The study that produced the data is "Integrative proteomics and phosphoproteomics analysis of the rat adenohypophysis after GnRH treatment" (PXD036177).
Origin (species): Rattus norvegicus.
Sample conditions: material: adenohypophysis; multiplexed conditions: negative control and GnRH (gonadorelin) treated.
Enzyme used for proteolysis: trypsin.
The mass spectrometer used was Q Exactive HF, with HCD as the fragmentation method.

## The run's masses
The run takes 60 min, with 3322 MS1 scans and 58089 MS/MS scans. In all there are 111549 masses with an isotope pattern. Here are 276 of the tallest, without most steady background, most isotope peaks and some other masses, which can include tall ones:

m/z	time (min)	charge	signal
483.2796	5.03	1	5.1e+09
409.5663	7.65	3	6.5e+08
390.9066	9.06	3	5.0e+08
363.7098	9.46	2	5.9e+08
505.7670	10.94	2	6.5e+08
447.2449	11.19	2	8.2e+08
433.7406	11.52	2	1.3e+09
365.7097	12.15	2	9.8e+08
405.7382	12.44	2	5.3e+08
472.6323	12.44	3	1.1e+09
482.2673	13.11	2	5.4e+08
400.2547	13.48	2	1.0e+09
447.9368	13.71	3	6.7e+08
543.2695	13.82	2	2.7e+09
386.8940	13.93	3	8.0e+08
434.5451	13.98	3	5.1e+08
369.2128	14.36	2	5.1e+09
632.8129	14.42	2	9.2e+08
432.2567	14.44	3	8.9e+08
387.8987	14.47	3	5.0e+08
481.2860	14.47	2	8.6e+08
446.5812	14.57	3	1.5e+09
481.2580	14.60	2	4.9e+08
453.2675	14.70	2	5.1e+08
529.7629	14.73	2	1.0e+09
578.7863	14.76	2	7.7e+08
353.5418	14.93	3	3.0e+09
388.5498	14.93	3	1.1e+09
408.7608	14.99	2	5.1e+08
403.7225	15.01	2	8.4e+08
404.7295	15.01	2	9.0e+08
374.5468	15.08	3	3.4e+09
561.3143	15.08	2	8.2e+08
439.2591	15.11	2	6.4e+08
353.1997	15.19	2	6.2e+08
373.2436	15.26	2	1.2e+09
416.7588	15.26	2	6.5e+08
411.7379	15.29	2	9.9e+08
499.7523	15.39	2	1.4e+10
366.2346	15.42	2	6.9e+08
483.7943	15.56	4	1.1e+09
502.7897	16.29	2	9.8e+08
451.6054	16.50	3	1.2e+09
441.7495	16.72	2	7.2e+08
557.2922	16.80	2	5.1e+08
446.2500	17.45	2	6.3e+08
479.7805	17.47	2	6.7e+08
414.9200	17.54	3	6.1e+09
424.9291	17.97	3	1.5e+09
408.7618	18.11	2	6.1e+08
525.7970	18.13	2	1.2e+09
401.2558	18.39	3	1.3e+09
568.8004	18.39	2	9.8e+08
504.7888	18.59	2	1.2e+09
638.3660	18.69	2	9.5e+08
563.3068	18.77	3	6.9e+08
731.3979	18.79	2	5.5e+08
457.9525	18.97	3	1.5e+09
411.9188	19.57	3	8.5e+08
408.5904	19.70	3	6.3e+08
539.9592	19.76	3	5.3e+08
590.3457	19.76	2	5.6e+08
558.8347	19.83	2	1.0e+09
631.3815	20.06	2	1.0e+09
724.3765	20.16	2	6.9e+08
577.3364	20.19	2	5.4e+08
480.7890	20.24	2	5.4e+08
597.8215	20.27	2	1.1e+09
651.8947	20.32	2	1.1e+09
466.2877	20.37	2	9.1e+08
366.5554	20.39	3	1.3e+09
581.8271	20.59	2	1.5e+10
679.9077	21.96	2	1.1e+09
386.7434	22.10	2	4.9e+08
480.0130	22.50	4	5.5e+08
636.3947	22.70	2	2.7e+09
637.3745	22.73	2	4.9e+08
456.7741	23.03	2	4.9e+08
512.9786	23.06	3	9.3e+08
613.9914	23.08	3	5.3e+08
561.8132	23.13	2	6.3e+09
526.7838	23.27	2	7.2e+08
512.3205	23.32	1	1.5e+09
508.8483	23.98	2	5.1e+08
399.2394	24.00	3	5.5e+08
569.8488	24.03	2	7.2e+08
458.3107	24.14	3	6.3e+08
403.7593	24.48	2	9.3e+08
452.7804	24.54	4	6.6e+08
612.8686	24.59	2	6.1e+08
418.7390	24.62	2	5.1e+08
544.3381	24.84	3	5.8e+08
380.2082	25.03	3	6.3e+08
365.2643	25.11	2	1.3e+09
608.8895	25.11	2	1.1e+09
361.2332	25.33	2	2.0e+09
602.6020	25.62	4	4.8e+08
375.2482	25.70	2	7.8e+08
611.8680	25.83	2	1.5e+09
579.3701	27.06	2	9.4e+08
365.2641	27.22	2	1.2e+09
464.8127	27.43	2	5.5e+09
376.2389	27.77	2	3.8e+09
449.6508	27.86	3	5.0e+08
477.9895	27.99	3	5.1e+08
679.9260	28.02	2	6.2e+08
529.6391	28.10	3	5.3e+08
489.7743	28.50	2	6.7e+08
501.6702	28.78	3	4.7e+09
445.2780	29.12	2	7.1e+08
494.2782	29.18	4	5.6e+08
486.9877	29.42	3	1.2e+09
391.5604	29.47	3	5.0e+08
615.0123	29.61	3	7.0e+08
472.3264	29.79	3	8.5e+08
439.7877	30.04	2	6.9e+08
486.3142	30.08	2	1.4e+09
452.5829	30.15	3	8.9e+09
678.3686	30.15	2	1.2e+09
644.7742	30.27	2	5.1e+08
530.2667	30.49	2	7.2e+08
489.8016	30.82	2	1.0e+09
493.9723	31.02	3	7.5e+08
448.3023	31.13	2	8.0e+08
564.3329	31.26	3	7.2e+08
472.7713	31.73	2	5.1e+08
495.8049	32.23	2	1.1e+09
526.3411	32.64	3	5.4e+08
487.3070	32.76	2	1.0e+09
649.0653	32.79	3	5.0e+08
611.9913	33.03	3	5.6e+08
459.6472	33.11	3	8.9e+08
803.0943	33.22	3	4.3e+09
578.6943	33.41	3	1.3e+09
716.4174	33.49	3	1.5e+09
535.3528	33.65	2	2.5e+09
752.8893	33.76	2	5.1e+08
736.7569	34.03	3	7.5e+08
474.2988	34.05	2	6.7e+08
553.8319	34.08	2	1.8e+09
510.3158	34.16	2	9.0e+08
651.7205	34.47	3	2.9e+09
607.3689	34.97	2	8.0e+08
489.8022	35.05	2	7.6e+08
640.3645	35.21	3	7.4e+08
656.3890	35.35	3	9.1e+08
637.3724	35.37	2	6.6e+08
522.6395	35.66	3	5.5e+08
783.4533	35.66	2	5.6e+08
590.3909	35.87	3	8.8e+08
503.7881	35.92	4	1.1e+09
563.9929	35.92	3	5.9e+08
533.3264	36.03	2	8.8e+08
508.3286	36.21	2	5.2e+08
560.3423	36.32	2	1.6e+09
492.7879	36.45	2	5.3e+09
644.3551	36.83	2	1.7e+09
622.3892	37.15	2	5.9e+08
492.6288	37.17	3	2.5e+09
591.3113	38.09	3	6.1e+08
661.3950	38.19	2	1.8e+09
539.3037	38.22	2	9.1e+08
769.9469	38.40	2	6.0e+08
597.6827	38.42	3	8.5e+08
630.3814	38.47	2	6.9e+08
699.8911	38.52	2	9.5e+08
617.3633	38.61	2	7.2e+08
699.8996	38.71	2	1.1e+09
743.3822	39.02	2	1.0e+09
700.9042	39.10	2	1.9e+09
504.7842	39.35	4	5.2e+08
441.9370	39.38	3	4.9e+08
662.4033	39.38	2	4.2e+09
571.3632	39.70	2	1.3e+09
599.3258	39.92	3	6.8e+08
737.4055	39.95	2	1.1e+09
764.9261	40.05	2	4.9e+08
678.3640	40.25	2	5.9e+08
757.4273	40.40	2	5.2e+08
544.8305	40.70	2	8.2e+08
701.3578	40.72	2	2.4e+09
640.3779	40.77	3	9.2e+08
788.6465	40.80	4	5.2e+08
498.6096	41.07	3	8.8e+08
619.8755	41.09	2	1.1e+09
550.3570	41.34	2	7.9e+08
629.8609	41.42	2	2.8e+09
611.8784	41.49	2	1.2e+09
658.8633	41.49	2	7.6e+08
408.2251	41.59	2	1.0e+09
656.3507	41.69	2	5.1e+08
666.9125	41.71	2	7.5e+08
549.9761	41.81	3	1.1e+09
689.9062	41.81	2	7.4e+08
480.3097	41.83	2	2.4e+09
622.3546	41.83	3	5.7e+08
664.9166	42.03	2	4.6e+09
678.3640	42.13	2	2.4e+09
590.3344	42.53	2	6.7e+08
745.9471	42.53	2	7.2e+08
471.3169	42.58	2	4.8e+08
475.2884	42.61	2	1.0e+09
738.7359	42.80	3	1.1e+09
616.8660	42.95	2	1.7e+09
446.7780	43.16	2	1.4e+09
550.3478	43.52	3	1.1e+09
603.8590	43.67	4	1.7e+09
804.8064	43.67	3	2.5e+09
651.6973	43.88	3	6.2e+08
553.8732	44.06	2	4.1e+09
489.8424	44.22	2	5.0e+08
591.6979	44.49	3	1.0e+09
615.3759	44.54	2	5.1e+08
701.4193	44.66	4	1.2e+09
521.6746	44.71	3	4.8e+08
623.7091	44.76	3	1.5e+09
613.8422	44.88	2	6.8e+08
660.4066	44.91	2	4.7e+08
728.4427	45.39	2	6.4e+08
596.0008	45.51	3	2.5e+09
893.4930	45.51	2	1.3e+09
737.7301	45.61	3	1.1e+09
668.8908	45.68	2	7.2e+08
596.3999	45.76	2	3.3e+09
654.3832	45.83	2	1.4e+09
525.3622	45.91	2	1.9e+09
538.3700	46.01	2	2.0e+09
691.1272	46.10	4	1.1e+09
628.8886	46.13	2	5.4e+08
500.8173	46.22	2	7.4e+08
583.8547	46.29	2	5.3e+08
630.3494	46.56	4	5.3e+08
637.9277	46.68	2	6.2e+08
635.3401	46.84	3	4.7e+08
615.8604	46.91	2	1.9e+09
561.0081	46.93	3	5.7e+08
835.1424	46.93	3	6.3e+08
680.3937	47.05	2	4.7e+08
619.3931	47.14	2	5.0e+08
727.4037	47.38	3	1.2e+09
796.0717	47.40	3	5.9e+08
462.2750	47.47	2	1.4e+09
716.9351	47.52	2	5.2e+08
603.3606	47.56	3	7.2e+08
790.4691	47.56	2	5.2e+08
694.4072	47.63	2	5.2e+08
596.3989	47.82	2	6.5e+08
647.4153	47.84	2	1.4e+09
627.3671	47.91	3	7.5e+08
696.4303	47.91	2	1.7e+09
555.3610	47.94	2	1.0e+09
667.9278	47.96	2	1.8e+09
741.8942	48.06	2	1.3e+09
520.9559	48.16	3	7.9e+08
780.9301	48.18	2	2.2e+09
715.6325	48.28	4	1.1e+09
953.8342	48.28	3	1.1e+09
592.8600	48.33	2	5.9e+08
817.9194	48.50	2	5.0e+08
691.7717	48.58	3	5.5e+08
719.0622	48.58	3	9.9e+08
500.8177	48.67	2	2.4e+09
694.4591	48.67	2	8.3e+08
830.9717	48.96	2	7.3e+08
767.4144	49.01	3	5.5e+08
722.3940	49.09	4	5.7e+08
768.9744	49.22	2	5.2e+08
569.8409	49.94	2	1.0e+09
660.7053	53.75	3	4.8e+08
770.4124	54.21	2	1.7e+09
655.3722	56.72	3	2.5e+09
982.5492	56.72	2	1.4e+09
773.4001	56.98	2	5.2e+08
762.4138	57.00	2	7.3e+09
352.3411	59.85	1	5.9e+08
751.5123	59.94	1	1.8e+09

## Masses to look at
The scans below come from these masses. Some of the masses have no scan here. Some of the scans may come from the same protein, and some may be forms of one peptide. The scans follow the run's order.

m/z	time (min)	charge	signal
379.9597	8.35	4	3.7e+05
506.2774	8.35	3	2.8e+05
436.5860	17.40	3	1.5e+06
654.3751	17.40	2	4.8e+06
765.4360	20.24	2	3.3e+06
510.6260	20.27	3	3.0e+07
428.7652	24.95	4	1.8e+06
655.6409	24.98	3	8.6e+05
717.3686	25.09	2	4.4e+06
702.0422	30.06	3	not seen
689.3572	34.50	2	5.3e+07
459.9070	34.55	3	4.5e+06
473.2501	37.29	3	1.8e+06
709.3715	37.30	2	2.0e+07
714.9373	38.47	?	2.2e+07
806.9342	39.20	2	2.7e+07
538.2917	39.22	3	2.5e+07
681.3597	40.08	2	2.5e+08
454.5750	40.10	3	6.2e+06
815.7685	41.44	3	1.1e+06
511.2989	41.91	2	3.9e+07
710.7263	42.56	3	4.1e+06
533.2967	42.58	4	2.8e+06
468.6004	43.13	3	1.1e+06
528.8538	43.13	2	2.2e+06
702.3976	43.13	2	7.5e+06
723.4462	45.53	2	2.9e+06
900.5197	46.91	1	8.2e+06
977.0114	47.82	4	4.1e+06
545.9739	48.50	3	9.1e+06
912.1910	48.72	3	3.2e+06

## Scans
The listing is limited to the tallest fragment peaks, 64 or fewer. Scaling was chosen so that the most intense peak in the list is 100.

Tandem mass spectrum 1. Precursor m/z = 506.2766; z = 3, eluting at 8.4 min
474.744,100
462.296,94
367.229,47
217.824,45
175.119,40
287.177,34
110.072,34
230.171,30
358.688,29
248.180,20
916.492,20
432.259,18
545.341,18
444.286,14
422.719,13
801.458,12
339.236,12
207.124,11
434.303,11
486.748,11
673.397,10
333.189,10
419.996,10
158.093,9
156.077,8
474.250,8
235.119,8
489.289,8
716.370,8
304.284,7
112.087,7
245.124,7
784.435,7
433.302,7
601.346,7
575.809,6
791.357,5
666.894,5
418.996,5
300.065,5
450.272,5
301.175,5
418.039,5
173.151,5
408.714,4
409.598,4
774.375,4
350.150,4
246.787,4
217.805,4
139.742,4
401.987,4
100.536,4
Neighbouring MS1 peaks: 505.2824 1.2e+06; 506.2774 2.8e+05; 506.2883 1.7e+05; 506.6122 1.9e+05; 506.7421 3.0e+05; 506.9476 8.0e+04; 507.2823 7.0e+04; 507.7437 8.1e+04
Peak assignments:
ion	m/z
y1	175.119
y3	333.189
y4	432.259
y5	545.341
y6	673.397
y7	801.458
y8	916.492
y10^2+	575.809
b1	367.229
b3	601.346
b3^2+	301.175
b4	716.370
b4^2+	358.688
b5^2+	422.719
b6^2+	486.748
y1-NH3	158.093
y2-NH3	245.124
y7-NH3	784.435
a1	339.236
int. PHD	350.150
imm H	110.072
imm R-NH3	112.087
tag ion	230.171
Top candidate: [TMT6plex]-HPHDQQLVASR
Probability: 99%
Source protein: Vinculin/alpha-catenin family member 1 (Vinac1, A0A8I6A3E6)

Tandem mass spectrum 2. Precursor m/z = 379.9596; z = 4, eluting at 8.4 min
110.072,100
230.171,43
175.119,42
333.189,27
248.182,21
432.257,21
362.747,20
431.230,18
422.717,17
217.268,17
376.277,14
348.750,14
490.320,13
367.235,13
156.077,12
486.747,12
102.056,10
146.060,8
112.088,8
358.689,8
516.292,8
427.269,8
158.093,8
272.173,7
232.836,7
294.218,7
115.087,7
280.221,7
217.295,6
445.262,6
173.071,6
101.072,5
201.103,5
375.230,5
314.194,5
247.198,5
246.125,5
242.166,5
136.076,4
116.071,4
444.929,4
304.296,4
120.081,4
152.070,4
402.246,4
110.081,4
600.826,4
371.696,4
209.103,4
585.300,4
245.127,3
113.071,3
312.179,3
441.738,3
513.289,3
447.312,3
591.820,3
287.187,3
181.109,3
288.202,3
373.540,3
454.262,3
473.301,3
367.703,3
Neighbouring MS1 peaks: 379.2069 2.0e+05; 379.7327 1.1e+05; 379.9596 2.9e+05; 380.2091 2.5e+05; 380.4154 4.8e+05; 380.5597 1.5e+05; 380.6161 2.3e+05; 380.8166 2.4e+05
The same neutral mass as scan 1, in a different charge state and at about the same time. Recurring here: scan 1's b4^2+, b5^2+, b6^2+, y1, y3 and y4.
Peak assignments:
ion	m/z
y1	175.119
y3	333.189
y4	432.257
b4^2+	358.689
b5^2+	422.717
b6^2+	486.747
y1-NH3	158.093
y2-NH3	245.127
imm Q	101.072
imm H	110.072
imm R-NH3	112.088
tag ion	230.171
Top candidate: [TMT6plex]-HPHDQQLVASR
Probability: 99%
Source protein: Vinculin/alpha-catenin family member 1 (Vinac1, A0A8I6A3E6)

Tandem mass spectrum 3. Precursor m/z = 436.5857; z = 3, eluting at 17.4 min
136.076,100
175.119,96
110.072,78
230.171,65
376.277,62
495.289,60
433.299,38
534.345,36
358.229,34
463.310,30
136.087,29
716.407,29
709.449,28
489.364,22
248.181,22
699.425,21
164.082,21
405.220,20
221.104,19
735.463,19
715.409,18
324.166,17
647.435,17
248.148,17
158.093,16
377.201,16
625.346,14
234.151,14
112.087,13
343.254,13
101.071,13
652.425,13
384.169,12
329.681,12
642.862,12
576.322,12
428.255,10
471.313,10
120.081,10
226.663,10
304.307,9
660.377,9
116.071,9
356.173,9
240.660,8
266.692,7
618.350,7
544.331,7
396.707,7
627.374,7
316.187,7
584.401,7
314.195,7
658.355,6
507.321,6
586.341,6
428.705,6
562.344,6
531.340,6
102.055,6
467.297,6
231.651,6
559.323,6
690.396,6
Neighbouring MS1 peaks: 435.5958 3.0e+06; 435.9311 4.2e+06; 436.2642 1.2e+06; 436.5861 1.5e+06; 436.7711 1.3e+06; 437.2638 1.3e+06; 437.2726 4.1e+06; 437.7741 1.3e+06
Peak assignments:
ion	m/z
y1	376.277
y2	433.299
y3	562.344
y4	690.396
b1	377.201
b3	618.350
y3-H2O	544.331
imm Q	101.071
imm E	102.055
tag ion	230.171
Top candidate: [TMT6plex]-M[Oxidation]LQQEGK[TMT6plex]
Probability: 90%
Source protein: Pyrroline-5-carboxylate reductase 3 (Pycr3, A0A8I5Y6S6)

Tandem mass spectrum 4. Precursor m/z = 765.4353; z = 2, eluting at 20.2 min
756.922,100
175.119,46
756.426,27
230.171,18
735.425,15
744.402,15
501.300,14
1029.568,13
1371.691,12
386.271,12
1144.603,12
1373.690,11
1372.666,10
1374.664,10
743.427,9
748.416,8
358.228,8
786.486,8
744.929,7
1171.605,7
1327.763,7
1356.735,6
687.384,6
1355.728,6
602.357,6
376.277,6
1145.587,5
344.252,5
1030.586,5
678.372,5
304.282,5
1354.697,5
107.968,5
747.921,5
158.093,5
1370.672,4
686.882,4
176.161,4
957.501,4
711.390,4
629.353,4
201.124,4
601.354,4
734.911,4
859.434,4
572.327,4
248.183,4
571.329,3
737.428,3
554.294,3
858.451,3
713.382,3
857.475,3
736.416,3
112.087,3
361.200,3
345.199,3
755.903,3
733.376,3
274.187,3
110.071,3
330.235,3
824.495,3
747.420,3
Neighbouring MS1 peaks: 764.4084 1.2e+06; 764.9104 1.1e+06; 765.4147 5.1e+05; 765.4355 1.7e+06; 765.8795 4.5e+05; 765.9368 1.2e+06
Peak assignments:
ion	m/z
y1	175.119
y2	274.187
y7	786.486
y9	1029.568
y10	1144.603
b1	386.271
b2	501.300
b5	857.475
b10	1355.728
b10^2+	678.372
y1-NH3	158.093
precursor-H2O^2+	756.426
precursor-NH3^2+	756.922
int. TV	201.124
imm R-NH3	112.087
tag ion	230.171
b10 13C	1356.735
Top candidate: [TMT6plex]-RDNELIGQTVR
Probability: 95%
Source protein: Transcription elongation factor SPT5 (Supt5h, A0A8I5ZR84)

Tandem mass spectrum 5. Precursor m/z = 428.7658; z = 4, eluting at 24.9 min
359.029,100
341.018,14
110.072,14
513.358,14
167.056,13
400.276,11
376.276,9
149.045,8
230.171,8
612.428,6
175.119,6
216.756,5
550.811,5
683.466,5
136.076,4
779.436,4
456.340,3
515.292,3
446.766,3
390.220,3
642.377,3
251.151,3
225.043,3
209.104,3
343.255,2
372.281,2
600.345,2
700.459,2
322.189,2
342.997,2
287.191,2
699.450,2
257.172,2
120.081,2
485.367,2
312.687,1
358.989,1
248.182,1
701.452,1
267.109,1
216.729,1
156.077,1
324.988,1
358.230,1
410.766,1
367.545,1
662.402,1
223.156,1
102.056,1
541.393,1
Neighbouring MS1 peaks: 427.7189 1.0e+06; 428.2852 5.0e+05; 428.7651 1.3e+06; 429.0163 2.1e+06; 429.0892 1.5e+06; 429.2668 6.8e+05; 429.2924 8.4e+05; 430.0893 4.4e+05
Peak assignments:
ion	m/z
y1	376.276
y2^2+	257.172
y3	642.377
y4	779.436
y4^2+	390.220
y5^2+	446.766
y6^2+	515.292
y7^2+	550.811
y7^3+	367.545
y8^2+	600.345
b1	287.191
b2	400.276
b3	513.358
b4	612.428
b5	683.466
b6^2+	410.766
y3-H2O^2+	312.687
a2	372.281
a3	485.367
int. AHL	322.189
imm E	102.056
imm H	110.072
tag ion	230.171
Top candidate: [TMT6plex]-GLLVAHLHEHK[TMT6plex]
Probability: 99%
Source protein: Phosphoinositide 3-kinase regulatory subunit 4 (Pik3r4, P0C0R5)

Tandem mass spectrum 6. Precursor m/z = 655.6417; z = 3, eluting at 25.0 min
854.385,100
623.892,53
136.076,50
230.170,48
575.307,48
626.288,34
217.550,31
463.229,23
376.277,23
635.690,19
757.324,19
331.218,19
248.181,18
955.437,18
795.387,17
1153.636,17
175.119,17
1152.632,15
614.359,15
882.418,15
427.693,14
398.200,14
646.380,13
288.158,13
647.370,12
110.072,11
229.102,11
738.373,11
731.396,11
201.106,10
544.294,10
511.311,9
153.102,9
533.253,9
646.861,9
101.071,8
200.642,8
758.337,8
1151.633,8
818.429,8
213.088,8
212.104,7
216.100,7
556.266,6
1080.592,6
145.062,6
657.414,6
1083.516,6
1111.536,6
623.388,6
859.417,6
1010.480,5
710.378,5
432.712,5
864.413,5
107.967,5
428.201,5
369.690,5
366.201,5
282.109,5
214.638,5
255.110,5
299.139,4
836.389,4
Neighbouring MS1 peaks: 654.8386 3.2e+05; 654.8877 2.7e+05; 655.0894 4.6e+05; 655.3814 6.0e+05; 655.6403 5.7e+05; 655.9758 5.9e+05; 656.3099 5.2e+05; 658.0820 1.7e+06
Peak assignments:
ion	m/z
y1	175.119
y5	463.229
y6	626.288
y7	757.324
y8	854.385
y8^2+	427.693
y9	955.437
b1	331.218
b3	575.307
b4	738.373
b5	795.387
b6	882.418
b7	1010.480
b8	1111.536
y10-H2O^2+	533.253
b3-CH4SO	511.311
b5-CH4SO	731.396
b6-CH4SO	818.429
b6-H2O	864.413
a4	710.378
int. GS	145.062
int. PM-CO	201.106
int. SQ	216.100
int. PM	229.102
imm Q	101.071
imm Y	136.076
tag ion	230.170
Top candidate: [TMT6plex]-TPM[Oxidation]YGSQTPMYGSGSR
Probability: 99%
Source protein: Transcription elongation factor SPT5 (Supt5h, A0A8I5ZR84)

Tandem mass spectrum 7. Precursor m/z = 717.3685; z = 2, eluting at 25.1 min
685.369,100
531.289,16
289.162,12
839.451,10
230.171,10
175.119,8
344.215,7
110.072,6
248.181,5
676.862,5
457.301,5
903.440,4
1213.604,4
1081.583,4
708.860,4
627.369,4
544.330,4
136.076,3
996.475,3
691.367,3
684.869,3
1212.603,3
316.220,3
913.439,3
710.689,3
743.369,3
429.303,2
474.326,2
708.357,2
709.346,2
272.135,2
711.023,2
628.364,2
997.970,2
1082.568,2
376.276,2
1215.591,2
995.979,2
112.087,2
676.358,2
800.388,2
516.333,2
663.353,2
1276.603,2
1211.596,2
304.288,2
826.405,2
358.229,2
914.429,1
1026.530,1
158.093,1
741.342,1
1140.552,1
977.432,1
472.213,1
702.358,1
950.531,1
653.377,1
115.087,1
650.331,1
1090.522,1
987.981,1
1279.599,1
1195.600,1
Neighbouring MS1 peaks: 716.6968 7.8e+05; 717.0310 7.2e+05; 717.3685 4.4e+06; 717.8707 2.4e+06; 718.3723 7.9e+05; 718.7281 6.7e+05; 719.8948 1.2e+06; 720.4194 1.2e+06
Peak assignments:
ion	m/z
y1	175.119
y2	289.162
y4	531.289
y6	743.369
y8	977.432
y9	1090.522
b1	344.215
b2	457.301
b3	544.330
b4	691.367
b6	903.440
y1-NH3	158.093
y2-NH3	272.135
y7-CH4SO	826.405
y8-CH4SO	913.439
b4-CH4SO	627.369
b6-CH4SO	839.451
a1	316.220
a2	429.303
a3	516.333
precursor-CH4SO^2+	685.369
precursor-H2O^2+	708.357
precursor-NH3^2+	708.860
imm R-NH3	112.087
tag ion	230.171
Top candidate: [TMT6plex]-NLSM[Oxidation]PDLENR
Probability: 99%
Source protein: Beta-2-syntrophin (Sntb2, D3ZMX6)

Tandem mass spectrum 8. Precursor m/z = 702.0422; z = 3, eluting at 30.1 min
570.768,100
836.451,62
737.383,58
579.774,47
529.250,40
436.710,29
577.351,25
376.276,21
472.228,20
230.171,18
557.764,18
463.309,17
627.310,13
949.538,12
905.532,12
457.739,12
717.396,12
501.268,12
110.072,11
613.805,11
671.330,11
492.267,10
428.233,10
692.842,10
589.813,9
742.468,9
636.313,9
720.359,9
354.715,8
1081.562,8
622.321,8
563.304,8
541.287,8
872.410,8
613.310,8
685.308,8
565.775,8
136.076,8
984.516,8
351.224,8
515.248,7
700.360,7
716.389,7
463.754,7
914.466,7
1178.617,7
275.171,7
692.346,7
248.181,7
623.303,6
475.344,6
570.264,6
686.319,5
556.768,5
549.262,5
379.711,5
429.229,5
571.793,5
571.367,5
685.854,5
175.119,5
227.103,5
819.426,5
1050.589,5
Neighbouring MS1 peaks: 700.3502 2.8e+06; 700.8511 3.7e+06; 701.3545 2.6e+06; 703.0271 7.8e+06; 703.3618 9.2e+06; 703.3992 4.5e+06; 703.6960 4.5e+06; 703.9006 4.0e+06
Peak assignments:
ion	m/z
y1	175.119
y9	984.516
y10	1081.562
y10^2+	541.287
y11	1178.617
y11^2+	589.813
b3	571.367
b4^2+	354.715
b5^2+	428.233
b6^2+	463.754
imm H	110.072
tag ion	230.171
Top candidate: [TMT6plex]-LLDHM[Oxidation]APPPVTEQASPR
Probability: 90%
Source protein: Sprouty RTK signaling antagonist 4 (Spry4, D3ZJA3)

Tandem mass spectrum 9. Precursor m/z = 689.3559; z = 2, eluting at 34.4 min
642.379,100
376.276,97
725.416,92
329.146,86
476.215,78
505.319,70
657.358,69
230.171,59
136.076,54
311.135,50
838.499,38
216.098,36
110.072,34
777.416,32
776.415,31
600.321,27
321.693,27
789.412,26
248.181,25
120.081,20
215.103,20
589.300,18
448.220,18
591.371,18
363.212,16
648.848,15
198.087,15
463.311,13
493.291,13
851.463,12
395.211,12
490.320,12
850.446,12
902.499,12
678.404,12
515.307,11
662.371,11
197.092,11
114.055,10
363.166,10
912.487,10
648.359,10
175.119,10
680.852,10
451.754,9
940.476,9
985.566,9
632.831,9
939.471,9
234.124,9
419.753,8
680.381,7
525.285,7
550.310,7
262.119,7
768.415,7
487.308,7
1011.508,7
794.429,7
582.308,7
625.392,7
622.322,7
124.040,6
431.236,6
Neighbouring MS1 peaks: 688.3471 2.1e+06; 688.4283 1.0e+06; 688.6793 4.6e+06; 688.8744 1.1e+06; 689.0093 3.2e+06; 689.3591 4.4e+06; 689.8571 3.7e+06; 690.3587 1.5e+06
Peak assignments:
ion	m/z
y1	376.276
y2	505.319
y3	642.379
y4	789.412
y4^2+	395.211
y5	902.499
y5^2+	451.754
y6^2+	525.285
y7^2+	582.308
y8^2+	632.831
b1	114.055
b2	215.103
b3	329.146
b4	476.215
b5	589.300
y2-H2O	487.308
y4-CH4SO	725.416
y4-CH4SO^2+	363.212
y5-CH4SO	838.499
y5-CH4SO^2+	419.753
y6-CH4SO	985.566
y6-CH4SO^2+	493.291
y7-CH4SO^2+	550.310
b2-H2O	197.092
b3-H2O	311.135
a4	448.220
precursor-CH4SO^2+	657.358
int. TN-H2O	198.087
int. TN	216.098
int. NF-CO	234.124
int. NF	262.119
int. TNF	363.166
imm H	110.072
imm F	120.081
tag ion	230.171
Top candidate: [Acetyl]-ATNFLM[Oxidation]HEK[TMT6plex]
Probability: 99%
Source protein: Pyrroline-5-carboxylate reductase 3 (Pycr3, A0A8I5Y6S6)

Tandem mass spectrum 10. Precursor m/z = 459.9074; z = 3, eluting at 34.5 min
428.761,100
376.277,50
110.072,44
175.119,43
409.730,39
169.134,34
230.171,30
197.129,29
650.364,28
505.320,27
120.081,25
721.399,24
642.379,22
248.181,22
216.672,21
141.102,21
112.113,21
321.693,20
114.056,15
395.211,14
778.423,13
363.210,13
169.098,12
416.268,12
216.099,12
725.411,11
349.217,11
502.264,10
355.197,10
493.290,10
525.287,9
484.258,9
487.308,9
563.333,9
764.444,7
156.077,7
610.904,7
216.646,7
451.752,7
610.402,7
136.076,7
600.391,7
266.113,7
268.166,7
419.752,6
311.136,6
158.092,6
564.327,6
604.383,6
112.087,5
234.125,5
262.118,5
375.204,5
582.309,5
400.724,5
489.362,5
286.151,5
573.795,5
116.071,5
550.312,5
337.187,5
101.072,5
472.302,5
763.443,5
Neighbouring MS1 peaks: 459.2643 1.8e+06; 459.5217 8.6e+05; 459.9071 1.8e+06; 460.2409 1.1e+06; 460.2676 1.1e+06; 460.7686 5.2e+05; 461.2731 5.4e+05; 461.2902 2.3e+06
Same neutral mass as scan 9, in a different charge state and at about the same time. Recurring here: that scan's b1, y1, y2, y3, y4^2+, y5^2+, y6^2+ and y7^2+.
Peak assignments:
ion	m/z
y1	376.277
y2	505.320
y3	642.379
y3^2+	321.693
y4^2+	395.211
y5^2+	451.752
y6^2+	525.287
y7^2+	582.309
b1	114.056
y2-H2O	487.308
y4-CH4SO	725.411
y4-CH4SO^2+	363.210
y5-CH4SO^2+	419.752
y6-CH4SO^2+	493.290
y7-CH4SO^2+	550.312
y7-NH3^2+	573.795
b3-H2O	311.136
int. NFL	375.204
imm H	110.072
imm F	120.081
tag ion	230.171
Top candidate: [Acetyl]-ATNFLM[Oxidation]HEK[TMT6plex]
Probability: 99%
Source protein: Pyrroline-5-carboxylate reductase 3 (Pycr3, A0A8I5Y6S6)

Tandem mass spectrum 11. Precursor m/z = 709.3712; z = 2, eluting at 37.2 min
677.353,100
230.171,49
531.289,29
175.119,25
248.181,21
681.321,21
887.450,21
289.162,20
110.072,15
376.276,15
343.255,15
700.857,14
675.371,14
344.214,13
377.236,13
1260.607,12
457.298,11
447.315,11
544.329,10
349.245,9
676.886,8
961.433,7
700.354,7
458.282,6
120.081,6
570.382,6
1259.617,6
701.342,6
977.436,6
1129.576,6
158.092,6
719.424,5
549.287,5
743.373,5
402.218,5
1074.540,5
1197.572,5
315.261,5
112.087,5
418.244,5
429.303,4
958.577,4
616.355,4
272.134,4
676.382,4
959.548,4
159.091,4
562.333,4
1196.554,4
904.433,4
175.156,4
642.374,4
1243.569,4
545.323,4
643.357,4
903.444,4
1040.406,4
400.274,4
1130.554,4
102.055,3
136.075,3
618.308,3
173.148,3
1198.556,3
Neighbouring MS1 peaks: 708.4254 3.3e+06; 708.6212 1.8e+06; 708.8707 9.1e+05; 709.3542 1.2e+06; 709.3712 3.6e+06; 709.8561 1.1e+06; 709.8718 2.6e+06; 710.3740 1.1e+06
Compared with scan 7, the neutral mass is about 15.99 Da lighter. The peaks in common include scan 7's b1, b2, b3, y1, y2, y4 and y6. Shifted by that mass: that scan's b4 to 675.371, b6 to 887.450, y8 to 961.433.
Peak assignments:
ion	m/z
y1	175.119
y2	289.162
y4	531.289
y6	743.373
y8	961.433
b1	344.214
b2	457.298
b3	544.329
b4	675.371
b6	887.450
b8	1129.576
y1-NH3	158.092
y2-NH3	272.134
a2	429.303
precursor-NH3^2+	700.857
imm E	102.055
imm R-NH3	112.087
tag ion	230.171
Top candidate: [TMT6plex]-NLSMPDLENR
Probability: 99%
Source protein: Beta-2-syntrophin (Sntb2, D3ZMX6)

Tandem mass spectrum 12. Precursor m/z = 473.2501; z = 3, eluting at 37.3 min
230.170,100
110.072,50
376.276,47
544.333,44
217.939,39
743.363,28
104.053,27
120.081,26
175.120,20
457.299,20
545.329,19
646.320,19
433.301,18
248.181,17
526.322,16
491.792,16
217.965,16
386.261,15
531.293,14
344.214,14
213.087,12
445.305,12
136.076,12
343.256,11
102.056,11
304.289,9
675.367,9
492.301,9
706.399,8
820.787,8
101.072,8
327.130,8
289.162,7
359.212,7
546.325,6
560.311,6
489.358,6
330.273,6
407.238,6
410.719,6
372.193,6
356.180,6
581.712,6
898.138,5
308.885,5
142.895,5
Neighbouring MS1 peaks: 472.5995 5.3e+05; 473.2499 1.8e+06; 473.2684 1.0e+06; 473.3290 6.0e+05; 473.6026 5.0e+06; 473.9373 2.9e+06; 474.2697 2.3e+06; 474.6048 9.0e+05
Same neutral mass as scan 11, at another charge and at about the same time. Shared peaks include scan 11's b1, b2, b3, b4, y1, y2, y4 and y6.
Peak assignments:
ion	m/z
y1	175.120
y2	289.162
y4	531.293
y5	646.320
y6	743.363
y6^2+	372.193
b1	344.214
b2	457.299
b3	544.333
b4	675.367
b3-H2O	526.322
imm E	102.056
imm M	104.053
tag ion	230.170
Top candidate: [TMT6plex]-NLSMPDLENR
Probability: 99%
Source protein: Beta-2-syntrophin (Sntb2, D3ZMX6)

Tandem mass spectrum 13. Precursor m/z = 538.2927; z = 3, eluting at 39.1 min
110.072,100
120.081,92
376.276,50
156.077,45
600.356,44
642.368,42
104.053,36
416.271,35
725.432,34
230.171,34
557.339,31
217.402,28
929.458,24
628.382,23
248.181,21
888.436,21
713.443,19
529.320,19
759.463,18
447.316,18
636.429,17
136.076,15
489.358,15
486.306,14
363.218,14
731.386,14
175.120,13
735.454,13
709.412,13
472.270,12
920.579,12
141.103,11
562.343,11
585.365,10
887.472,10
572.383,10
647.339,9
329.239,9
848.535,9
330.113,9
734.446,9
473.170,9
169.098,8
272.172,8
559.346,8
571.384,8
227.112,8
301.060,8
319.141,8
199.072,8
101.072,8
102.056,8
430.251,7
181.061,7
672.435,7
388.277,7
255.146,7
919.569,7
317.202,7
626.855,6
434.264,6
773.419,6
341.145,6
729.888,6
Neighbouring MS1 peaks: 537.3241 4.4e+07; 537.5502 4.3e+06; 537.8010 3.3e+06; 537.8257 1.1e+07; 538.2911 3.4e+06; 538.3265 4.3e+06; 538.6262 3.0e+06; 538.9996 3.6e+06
Peak assignments:
ion	m/z
y1	175.120
y2	272.172
y4	486.306
y5	557.339
y6	628.382
y7	725.432
y7^2+	363.218
b1	317.202
b2	416.271
b4	642.368
b6	888.436
y2-NH3	255.146
a2	388.277
int. PEMD	473.170
imm E	102.056
imm M	104.053
tag ion	230.171
Top candidate: [TMT6plex]-SVPEMDPAATIPR
Probability: 99%
Source protein: Target of myb1 like 2 membrane trafficking protein (Tom1l2, A0A8I5ZP70)

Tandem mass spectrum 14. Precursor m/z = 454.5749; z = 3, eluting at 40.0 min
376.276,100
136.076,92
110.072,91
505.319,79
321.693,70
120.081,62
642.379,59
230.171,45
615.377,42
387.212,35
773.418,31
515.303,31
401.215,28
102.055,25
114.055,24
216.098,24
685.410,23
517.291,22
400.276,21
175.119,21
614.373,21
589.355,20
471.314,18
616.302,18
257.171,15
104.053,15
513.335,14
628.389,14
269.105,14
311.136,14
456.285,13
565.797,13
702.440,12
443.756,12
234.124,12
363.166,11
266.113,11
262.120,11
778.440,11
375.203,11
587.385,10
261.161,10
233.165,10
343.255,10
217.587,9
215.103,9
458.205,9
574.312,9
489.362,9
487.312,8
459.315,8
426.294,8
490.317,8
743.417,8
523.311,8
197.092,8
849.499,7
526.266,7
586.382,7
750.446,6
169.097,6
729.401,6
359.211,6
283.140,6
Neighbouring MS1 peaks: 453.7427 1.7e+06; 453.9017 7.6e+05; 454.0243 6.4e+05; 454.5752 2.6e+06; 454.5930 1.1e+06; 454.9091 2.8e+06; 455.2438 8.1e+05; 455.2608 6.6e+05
Against scan 9, the neutral mass is about 15.99 Da lighter. Recurring here: that scan's b1, b2, y1, y2 and y3. Moved by the same mass, divided by the ion's charge: scan 9's y4 to 773.418, y4^2+ to 387.212, y5^2+ to 443.756, y6^2+ to 517.291, y7^2+ to 574.312.
Peak assignments:
ion	m/z
y1	376.276
y2	505.319
y3	642.379
y3^2+	321.693
y4	773.418
y4^2+	387.212
y5^2+	443.756
y6^2+	517.291
y7^2+	574.312
b1	114.055
b2	215.103
y2-H2O	487.312
y7-NH3^2+	565.797
b2-H2O	197.092
b3-H2O	311.136
b4-H2O	458.205
int. TN	216.098
int. FL-CO	233.165
int. NF-CO	234.124
int. FL	261.161
int. NF	262.120
int. TNF	363.166
int. NFL	375.203
imm E	102.055
imm M	104.053
imm H	110.072
imm F	120.081
tag ion	230.171
Top candidate: [Acetyl]-ATNFLMHEK[TMT6plex]
Probability: 99%
Source protein: Pyrroline-5-carboxylate reductase 3 (Pycr3, A0A8I5Y6S6)

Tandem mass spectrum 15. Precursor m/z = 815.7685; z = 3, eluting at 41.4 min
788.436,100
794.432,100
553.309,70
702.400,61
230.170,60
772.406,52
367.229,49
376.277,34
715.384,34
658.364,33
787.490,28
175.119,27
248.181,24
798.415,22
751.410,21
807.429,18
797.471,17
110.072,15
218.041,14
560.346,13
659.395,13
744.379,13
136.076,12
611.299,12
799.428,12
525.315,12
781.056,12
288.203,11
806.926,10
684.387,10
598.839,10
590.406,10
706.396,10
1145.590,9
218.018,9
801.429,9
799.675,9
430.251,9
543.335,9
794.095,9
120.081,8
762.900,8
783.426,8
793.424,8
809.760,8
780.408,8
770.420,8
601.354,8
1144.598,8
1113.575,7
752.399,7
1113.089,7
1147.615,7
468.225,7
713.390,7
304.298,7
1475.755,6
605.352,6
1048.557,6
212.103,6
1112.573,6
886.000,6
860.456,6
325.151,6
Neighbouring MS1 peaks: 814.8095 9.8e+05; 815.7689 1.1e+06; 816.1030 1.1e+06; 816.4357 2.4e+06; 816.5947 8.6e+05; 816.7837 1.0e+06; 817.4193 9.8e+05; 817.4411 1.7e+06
Peak assignments:
ion	m/z
y1	175.119
y2	288.203
y6	713.390
y7	860.456
b1	367.229
b3	611.299
b6^2+	598.839
b9^2+	793.424
precursor-CH4SO^3+	794.432
precursor-H2O^3+	809.760
imm H	110.072
imm F	120.081
tag ion	230.170
Top candidate: [TMT6plex]-HEDLK[TMT6plex]DM[Oxidation]LEFPAQELR
Probability: 90%
Source protein: Transcription elongation factor SPT5 (Supt5h, A0A8I5ZR84)

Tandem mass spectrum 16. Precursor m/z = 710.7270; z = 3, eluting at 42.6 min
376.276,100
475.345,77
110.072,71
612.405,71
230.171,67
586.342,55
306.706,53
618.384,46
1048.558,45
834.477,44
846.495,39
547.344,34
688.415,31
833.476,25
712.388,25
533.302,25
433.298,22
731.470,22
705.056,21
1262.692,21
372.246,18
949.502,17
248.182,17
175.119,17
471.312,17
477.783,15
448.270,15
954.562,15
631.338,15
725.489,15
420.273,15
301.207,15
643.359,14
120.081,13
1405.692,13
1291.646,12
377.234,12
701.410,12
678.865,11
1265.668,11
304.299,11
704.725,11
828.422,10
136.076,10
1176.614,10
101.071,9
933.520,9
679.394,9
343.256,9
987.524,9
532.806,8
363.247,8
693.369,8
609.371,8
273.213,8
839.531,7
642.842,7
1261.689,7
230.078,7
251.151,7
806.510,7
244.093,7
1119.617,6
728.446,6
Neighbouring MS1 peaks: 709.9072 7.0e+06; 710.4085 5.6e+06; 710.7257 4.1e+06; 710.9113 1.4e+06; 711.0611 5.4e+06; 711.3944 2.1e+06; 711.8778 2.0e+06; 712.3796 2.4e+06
Peak assignments:
ion	m/z
y1	376.276
y2	475.345
y3	612.405
y3^2+	306.706
y4	725.489
y4^2+	363.247
y5	839.531
y5^2+	420.273
y6	954.562
y6^2+	477.783
y9^2+	642.842
b1	377.234
b2	448.270
b3	547.344
b4	618.384
b5	731.470
b6	846.495
b7	933.520
b8	1048.558
b9	1176.614
b10	1291.646
b11	1405.692
b13^2+	828.422
y7-NH3^2+	533.302
precursor-H2O^3+	704.725
precursor-NH3^3+	705.056
int. N[Deamidated]N	230.078
int. DQ	244.093
int. IH	251.151
imm Q	101.071
imm H	110.072
imm F	120.081
tag ion	230.171
Top candidate: [TMT6plex]-FAVALDSDQN[Deamidated]NIHVK[TMT6plex]
Probability: 98%
Source protein: Transcription elongation factor SPT5 (Supt5h, A0A8I5ZR84)

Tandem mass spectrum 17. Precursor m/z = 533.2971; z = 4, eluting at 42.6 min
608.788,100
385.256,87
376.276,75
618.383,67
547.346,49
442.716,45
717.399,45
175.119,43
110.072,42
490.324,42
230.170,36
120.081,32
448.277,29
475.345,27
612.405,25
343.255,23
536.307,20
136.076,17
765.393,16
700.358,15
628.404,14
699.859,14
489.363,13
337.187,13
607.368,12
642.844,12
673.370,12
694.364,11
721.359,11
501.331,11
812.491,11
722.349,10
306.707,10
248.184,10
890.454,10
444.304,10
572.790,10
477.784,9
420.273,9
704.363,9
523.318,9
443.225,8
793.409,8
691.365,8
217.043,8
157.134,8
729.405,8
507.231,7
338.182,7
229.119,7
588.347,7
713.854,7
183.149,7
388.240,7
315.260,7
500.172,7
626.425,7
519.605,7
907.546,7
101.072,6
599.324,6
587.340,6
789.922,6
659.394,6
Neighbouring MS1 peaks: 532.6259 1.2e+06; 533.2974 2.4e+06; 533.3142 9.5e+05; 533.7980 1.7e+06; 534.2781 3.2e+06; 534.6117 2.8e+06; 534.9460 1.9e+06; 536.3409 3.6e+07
Same neutral mass as scan 16, in a different charge state and at about the same time. The peaks in common include that scan's b4, y1, y2, y3, y3^2+, y5^2+, y6^2+ and y9^2+.
Peak assignments:
ion	m/z
y1	376.276
y2	475.345
y3	612.405
y3^2+	306.707
y5^2+	420.273
y6^2+	477.784
y8^2+	599.324
y9^2+	642.844
y10^2+	700.358
b2	448.277
b3	547.346
b4	618.383
imm Q	101.072
imm H	110.072
imm F	120.081
tag ion	230.170
Top candidate: [TMT6plex]-FAVALDSDQN[Deamidated]NIHVK[TMT6plex]
Probability: 75%
Competing matches: [TMT6plex]-FAVALDSDQNN[Deamidated]IHVK[TMT6plex] - 20%
Positional isomers that this scan does not fully resolve.
Source protein: Transcription elongation factor SPT5 (Supt5h, A0A8I5ZR84)

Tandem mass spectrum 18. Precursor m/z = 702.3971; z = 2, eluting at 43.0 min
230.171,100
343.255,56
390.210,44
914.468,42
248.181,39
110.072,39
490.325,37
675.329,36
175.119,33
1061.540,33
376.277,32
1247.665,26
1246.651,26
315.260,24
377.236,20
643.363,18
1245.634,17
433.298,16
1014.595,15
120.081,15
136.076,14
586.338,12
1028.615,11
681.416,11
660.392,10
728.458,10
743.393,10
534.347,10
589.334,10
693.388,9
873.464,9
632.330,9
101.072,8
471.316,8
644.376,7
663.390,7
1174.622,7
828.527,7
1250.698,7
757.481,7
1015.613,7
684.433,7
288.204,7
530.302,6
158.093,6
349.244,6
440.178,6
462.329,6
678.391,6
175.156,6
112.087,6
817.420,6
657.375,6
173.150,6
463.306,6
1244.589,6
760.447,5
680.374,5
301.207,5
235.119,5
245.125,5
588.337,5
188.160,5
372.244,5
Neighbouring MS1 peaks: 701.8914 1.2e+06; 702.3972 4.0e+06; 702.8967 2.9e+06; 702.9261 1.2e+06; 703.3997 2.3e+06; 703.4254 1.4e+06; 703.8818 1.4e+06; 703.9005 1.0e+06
Peak assignments:
ion	m/z
y1	175.119
y3	390.210
y8	817.420
y9	914.468
y10	1061.540
b1	343.255
b2	490.325
b5	757.481
b6	828.527
b8	1014.595
y1-NH3	158.093
y2-NH3	245.125
a1	315.260
a2	462.329
precursor-H2O^2+	693.388
imm Q	101.072
imm R-NH3	112.087
imm F	120.081
tag ion	230.171
Top candidate: [TMT6plex]-IFPGLAADQSR
Probability: 99%
Source protein: Beta-2-syntrophin (Sntb2, D3ZMX6)

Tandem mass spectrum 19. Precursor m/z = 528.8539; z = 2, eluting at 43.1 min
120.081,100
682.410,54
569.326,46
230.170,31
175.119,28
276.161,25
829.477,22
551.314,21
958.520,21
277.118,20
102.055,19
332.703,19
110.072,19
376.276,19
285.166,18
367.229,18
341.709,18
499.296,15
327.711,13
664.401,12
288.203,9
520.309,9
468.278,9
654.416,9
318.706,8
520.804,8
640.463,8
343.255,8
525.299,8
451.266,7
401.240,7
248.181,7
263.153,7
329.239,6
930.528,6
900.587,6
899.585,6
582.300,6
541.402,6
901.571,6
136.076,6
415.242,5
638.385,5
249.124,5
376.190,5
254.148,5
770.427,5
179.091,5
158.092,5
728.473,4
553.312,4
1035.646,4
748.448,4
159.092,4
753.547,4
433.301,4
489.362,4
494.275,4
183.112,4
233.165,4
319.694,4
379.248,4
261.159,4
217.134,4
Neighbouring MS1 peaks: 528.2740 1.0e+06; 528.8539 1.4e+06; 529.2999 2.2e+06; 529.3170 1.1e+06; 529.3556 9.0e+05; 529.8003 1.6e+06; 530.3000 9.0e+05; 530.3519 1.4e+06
Peak assignments:
ion	m/z
y1	175.119
y6	728.473
b1	329.239
b3	541.402
b4	640.463
b5	753.547
y1-NH3	158.092
y4-NH3	499.296
imm E	102.055
tag ion	230.170
Top candidate: [TMT6plex]-VVLVLER
Probability: 85%
Source protein: Rap guanine nucleotide exchange factor 3 (Rapgef3, Q9Z1C8)

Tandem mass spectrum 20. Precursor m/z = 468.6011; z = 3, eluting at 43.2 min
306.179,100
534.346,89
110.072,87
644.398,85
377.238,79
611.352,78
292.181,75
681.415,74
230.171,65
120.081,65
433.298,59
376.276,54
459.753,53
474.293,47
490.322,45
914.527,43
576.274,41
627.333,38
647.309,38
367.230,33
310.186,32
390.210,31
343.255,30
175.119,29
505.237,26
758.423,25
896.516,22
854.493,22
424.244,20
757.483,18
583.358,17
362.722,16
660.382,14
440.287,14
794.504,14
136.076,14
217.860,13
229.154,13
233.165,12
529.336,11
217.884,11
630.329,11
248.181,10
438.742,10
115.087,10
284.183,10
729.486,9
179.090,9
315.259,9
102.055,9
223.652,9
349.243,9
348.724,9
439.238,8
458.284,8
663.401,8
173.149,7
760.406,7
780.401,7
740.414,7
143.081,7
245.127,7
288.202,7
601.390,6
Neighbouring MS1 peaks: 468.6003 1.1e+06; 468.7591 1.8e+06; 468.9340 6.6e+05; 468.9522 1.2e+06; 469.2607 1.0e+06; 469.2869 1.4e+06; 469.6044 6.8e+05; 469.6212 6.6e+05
Same neutral mass as scan 18, in a different charge state and at about the same time. Recurring here: scan 18's b1, b2, b5, y1 and y3.
Peak assignments:
ion	m/z
y1	175.119
y3	390.210
y4	505.237
y5	576.274
y6	647.309
b1	343.255
b2	490.322
b4	644.398
b5	757.483
y2-NH3	245.127
a1	315.259
a5	729.486
imm F	120.081
tag ion	230.171
Top candidate: [TMT6plex]-IFPGLAADQSR
Probability: 99%
Source protein: Beta-2-syntrophin (Sntb2, D3ZMX6)

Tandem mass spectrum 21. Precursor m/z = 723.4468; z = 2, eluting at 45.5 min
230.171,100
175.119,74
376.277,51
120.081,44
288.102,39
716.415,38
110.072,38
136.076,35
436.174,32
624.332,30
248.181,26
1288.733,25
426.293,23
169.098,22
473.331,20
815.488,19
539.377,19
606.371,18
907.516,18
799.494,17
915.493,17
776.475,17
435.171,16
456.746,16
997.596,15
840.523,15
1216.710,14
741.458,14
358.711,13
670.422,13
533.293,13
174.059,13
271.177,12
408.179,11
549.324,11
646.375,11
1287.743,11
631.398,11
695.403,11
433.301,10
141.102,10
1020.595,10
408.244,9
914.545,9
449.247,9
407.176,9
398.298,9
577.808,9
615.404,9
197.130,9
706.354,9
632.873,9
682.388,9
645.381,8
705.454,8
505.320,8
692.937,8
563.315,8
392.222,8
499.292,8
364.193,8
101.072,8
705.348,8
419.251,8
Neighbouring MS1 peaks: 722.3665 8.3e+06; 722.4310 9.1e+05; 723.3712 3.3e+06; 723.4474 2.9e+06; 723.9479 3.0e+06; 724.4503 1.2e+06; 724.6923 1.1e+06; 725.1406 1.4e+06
Peak assignments:
ion	m/z
y1	376.277
y2	505.320
y3	606.371
y5	776.475
y6	907.516
y7	1020.595
b2	426.293
b3	539.377
b4	670.422
b5	741.458
b6	840.523
a2	398.298
tag ion	230.171
Top candidate: [TMT6plex]-PVLMAVTEK[TMT6plex]
Probability: 99%
Source protein: Beta-2-syntrophin (Sntb2, D3ZMX6)

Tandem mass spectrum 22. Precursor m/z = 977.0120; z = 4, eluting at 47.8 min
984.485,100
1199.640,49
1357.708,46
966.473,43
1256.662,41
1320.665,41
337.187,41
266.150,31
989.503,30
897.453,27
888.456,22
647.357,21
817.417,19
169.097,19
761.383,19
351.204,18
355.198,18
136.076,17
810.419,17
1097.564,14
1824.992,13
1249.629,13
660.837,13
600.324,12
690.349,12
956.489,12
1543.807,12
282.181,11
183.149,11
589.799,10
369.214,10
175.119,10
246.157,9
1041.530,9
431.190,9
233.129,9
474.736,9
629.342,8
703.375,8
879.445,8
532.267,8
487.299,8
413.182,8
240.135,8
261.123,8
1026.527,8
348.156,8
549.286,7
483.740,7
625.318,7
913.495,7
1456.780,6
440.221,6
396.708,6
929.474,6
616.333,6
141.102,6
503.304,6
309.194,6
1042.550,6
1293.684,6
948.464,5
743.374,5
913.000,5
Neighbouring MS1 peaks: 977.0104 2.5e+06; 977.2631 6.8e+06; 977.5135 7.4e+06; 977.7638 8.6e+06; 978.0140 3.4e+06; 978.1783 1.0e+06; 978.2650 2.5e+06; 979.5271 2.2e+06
Peak assignments:
ion	m/z
y1	175.119
y2	246.157
y4	487.299
y6	703.375
y7	817.417
y8	888.456
y9	989.503
y11	1199.640
y11^2+	600.324
y12	1256.662
y13	1357.708
y14	1456.780
y15	1543.807
y18	1824.992
y18^2+	913.000
b3	503.304
b5	647.357
b6	810.419
b7	897.453
b8	984.485
b11	1249.629
b12	1320.665
b5-H2O	629.342
b7-H2O	879.445
b8-H2O	966.473
a8	956.489
int. PA-CO	141.102
int. PA	169.097
int. PY-CO	233.129
int. PAA	240.135
int. PY	261.123
int. PPA	266.150
int. PAL	282.181
int. PPAA	337.187
int. PYS	348.156
int. VTGP	355.198
int. PALS	369.214
int. PYSTLQ	690.349
imm Y	136.076
y18^2+ 13C	913.495
Top candidate: [TMT6plex]-TTAGSYSSPPAAPYSTLQAPALSVTGPITANSEQIAR
Probability: 99%
Source protein: Target of myb1 like 2 membrane trafficking protein (Tom1l2, A0A8I5ZP70)

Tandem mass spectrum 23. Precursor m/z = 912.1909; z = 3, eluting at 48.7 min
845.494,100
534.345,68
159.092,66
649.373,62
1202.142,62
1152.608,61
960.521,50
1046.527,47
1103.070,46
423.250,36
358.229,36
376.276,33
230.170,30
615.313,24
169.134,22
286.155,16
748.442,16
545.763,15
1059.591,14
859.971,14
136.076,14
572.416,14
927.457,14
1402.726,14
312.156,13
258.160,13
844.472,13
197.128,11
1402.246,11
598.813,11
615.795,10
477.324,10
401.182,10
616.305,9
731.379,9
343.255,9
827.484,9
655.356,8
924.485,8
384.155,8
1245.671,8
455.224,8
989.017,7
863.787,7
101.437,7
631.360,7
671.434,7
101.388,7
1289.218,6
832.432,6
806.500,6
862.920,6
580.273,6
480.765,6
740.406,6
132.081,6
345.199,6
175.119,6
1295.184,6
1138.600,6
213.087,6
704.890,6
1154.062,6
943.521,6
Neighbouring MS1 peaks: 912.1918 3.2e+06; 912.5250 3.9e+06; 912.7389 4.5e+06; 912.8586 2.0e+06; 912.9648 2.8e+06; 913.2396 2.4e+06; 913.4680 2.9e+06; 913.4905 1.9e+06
Peak assignments:
ion	m/z
y1	376.276
y6^2+	572.416
b1	343.255
b4	671.434
b7-NH3	943.521
tag ion	230.170
Top candidate: [TMT6plex]-LLSQGMTEEEEDK[TMT6plex]LLALK[TMT6plex]
Probability: 90%
Source protein: Phosphoinositide 3-kinase regulatory subunit 4 (Pik3r4, P0C0R5)
Probably mixed in: [TMT6plex]-QPC[Carbamidomethyl]PSQYSAIK[TMT6plex]EEDLVVWVDPVDGTK[TMT6plex] (4+), giving y2 477.324, y3 534.345, b3 615.313, y4 649.373, y5 748.442, y6 845.494, b6 927.457, y7 960.521, y8 1059.591, y9 1245.671

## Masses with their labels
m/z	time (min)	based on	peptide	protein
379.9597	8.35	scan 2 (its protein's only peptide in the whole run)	[TMT6plex]-HPHDQQLVASR	Vinac1 (rests on one peptide)
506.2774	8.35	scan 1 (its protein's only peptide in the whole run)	[TMT6plex]-HPHDQQLVASR	Vinac1 (rests on one peptide)
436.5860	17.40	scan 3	[TMT6plex]-M[Oxidation]LQQEGK[TMT6plex]	Pycr3
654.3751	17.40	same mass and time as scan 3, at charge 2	[TMT6plex]-M[Oxidation]LQQEGK[TMT6plex]	Pycr3
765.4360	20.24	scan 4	[TMT6plex]-RDNELIGQTVR	Supt5h
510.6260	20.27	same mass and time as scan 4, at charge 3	[TMT6plex]-RDNELIGQTVR	Supt5h
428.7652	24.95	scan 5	[TMT6plex]-GLLVAHLHEHK[TMT6plex]	Pik3r4
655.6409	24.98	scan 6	[TMT6plex]-TPM[Oxidation]YGSQTPMYGSGSR	Supt5h
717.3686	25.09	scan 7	[TMT6plex]-NLSM[Oxidation]PDLENR	Sntb2
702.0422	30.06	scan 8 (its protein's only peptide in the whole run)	[TMT6plex]-LLDHM[Oxidation]APPPVTEQASPR	Spry4 (rests on one peptide)
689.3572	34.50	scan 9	[Acetyl]-ATNFLM[Oxidation]HEK[TMT6plex]	Pycr3
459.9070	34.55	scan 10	[Acetyl]-ATNFLM[Oxidation]HEK[TMT6plex]	Pycr3
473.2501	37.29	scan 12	[TMT6plex]-NLSMPDLENR	Sntb2
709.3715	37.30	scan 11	[TMT6plex]-NLSMPDLENR	Sntb2
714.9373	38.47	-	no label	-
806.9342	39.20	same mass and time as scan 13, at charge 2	[TMT6plex]-SVPEMDPAATIPR	Tom1l2
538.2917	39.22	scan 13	[TMT6plex]-SVPEMDPAATIPR	Tom1l2
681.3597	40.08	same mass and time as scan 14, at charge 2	[Acetyl]-ATNFLMHEK[TMT6plex]	Pycr3
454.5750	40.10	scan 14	[Acetyl]-ATNFLMHEK[TMT6plex]	Pycr3
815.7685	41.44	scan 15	[TMT6plex]-HEDLK[TMT6plex]DM[Oxidation]LEFPAQELR	Supt5h
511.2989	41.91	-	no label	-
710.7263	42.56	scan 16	[TMT6plex]-FAVALDSDQN[Deamidated]NIHVK[TMT6plex]	Supt5h
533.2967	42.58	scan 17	[TMT6plex]-FAVALDSDQN[Deamidated]NIHVK[TMT6plex] (site uncertain)	Supt5h
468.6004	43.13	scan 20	[TMT6plex]-IFPGLAADQSR	Sntb2
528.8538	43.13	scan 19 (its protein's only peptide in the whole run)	[TMT6plex]-VVLVLER	Rapgef3 (rests on one peptide)
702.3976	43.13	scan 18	[TMT6plex]-IFPGLAADQSR	Sntb2
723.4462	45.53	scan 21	[TMT6plex]-PVLMAVTEK[TMT6plex]	Sntb2
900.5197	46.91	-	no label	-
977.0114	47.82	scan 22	[TMT6plex]-TTAGSYSSPPAAPYSTLQAPALSVTGPITANSEQIAR	Tom1l2
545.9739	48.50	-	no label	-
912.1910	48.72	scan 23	[TMT6plex]-LLSQGMTEEEEDK[TMT6plex]LLALK[TMT6plex]	Pik3r4

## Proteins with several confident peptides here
- Scans 3, 9, 10 and 14: 2 peptides of Pyrroline-5-carboxylate reductase 3 (Pycr3, A0A8I5Y6S6). These scans cover residues 216-222 and 275-283 of its 554 residues.
- Scans 4, 6, 15, 16 and 17: 4 peptides of Transcription elongation factor SPT5 (Supt5h, A0A8I5ZR84). These scans cover residues 453-468, 582-596, 776-786 and 843-858 of its 1163 residues.
- Scans 5 and 23: 2 peptides of Phosphoinositide 3-kinase regulatory subunit 4 (Pik3r4, P0C0R5). These scans cover residues 774-791 and 983-993 of its 1358 residues.
- Scans 7, 11, 12, 18, 20 and 21: 3 peptides of Beta-2-syntrophin (Sntb2, D3ZMX6). These scans cover residues 170-180, 281-290 and 372-380 of its 565 residues.
- Scans 13 and 22: 2 peptides of Target of myb1 like 2 membrane trafficking protein (Tom1l2, A0A8I5ZP70). These scans cover residues 168-180 and 187-223 of its 528 residues.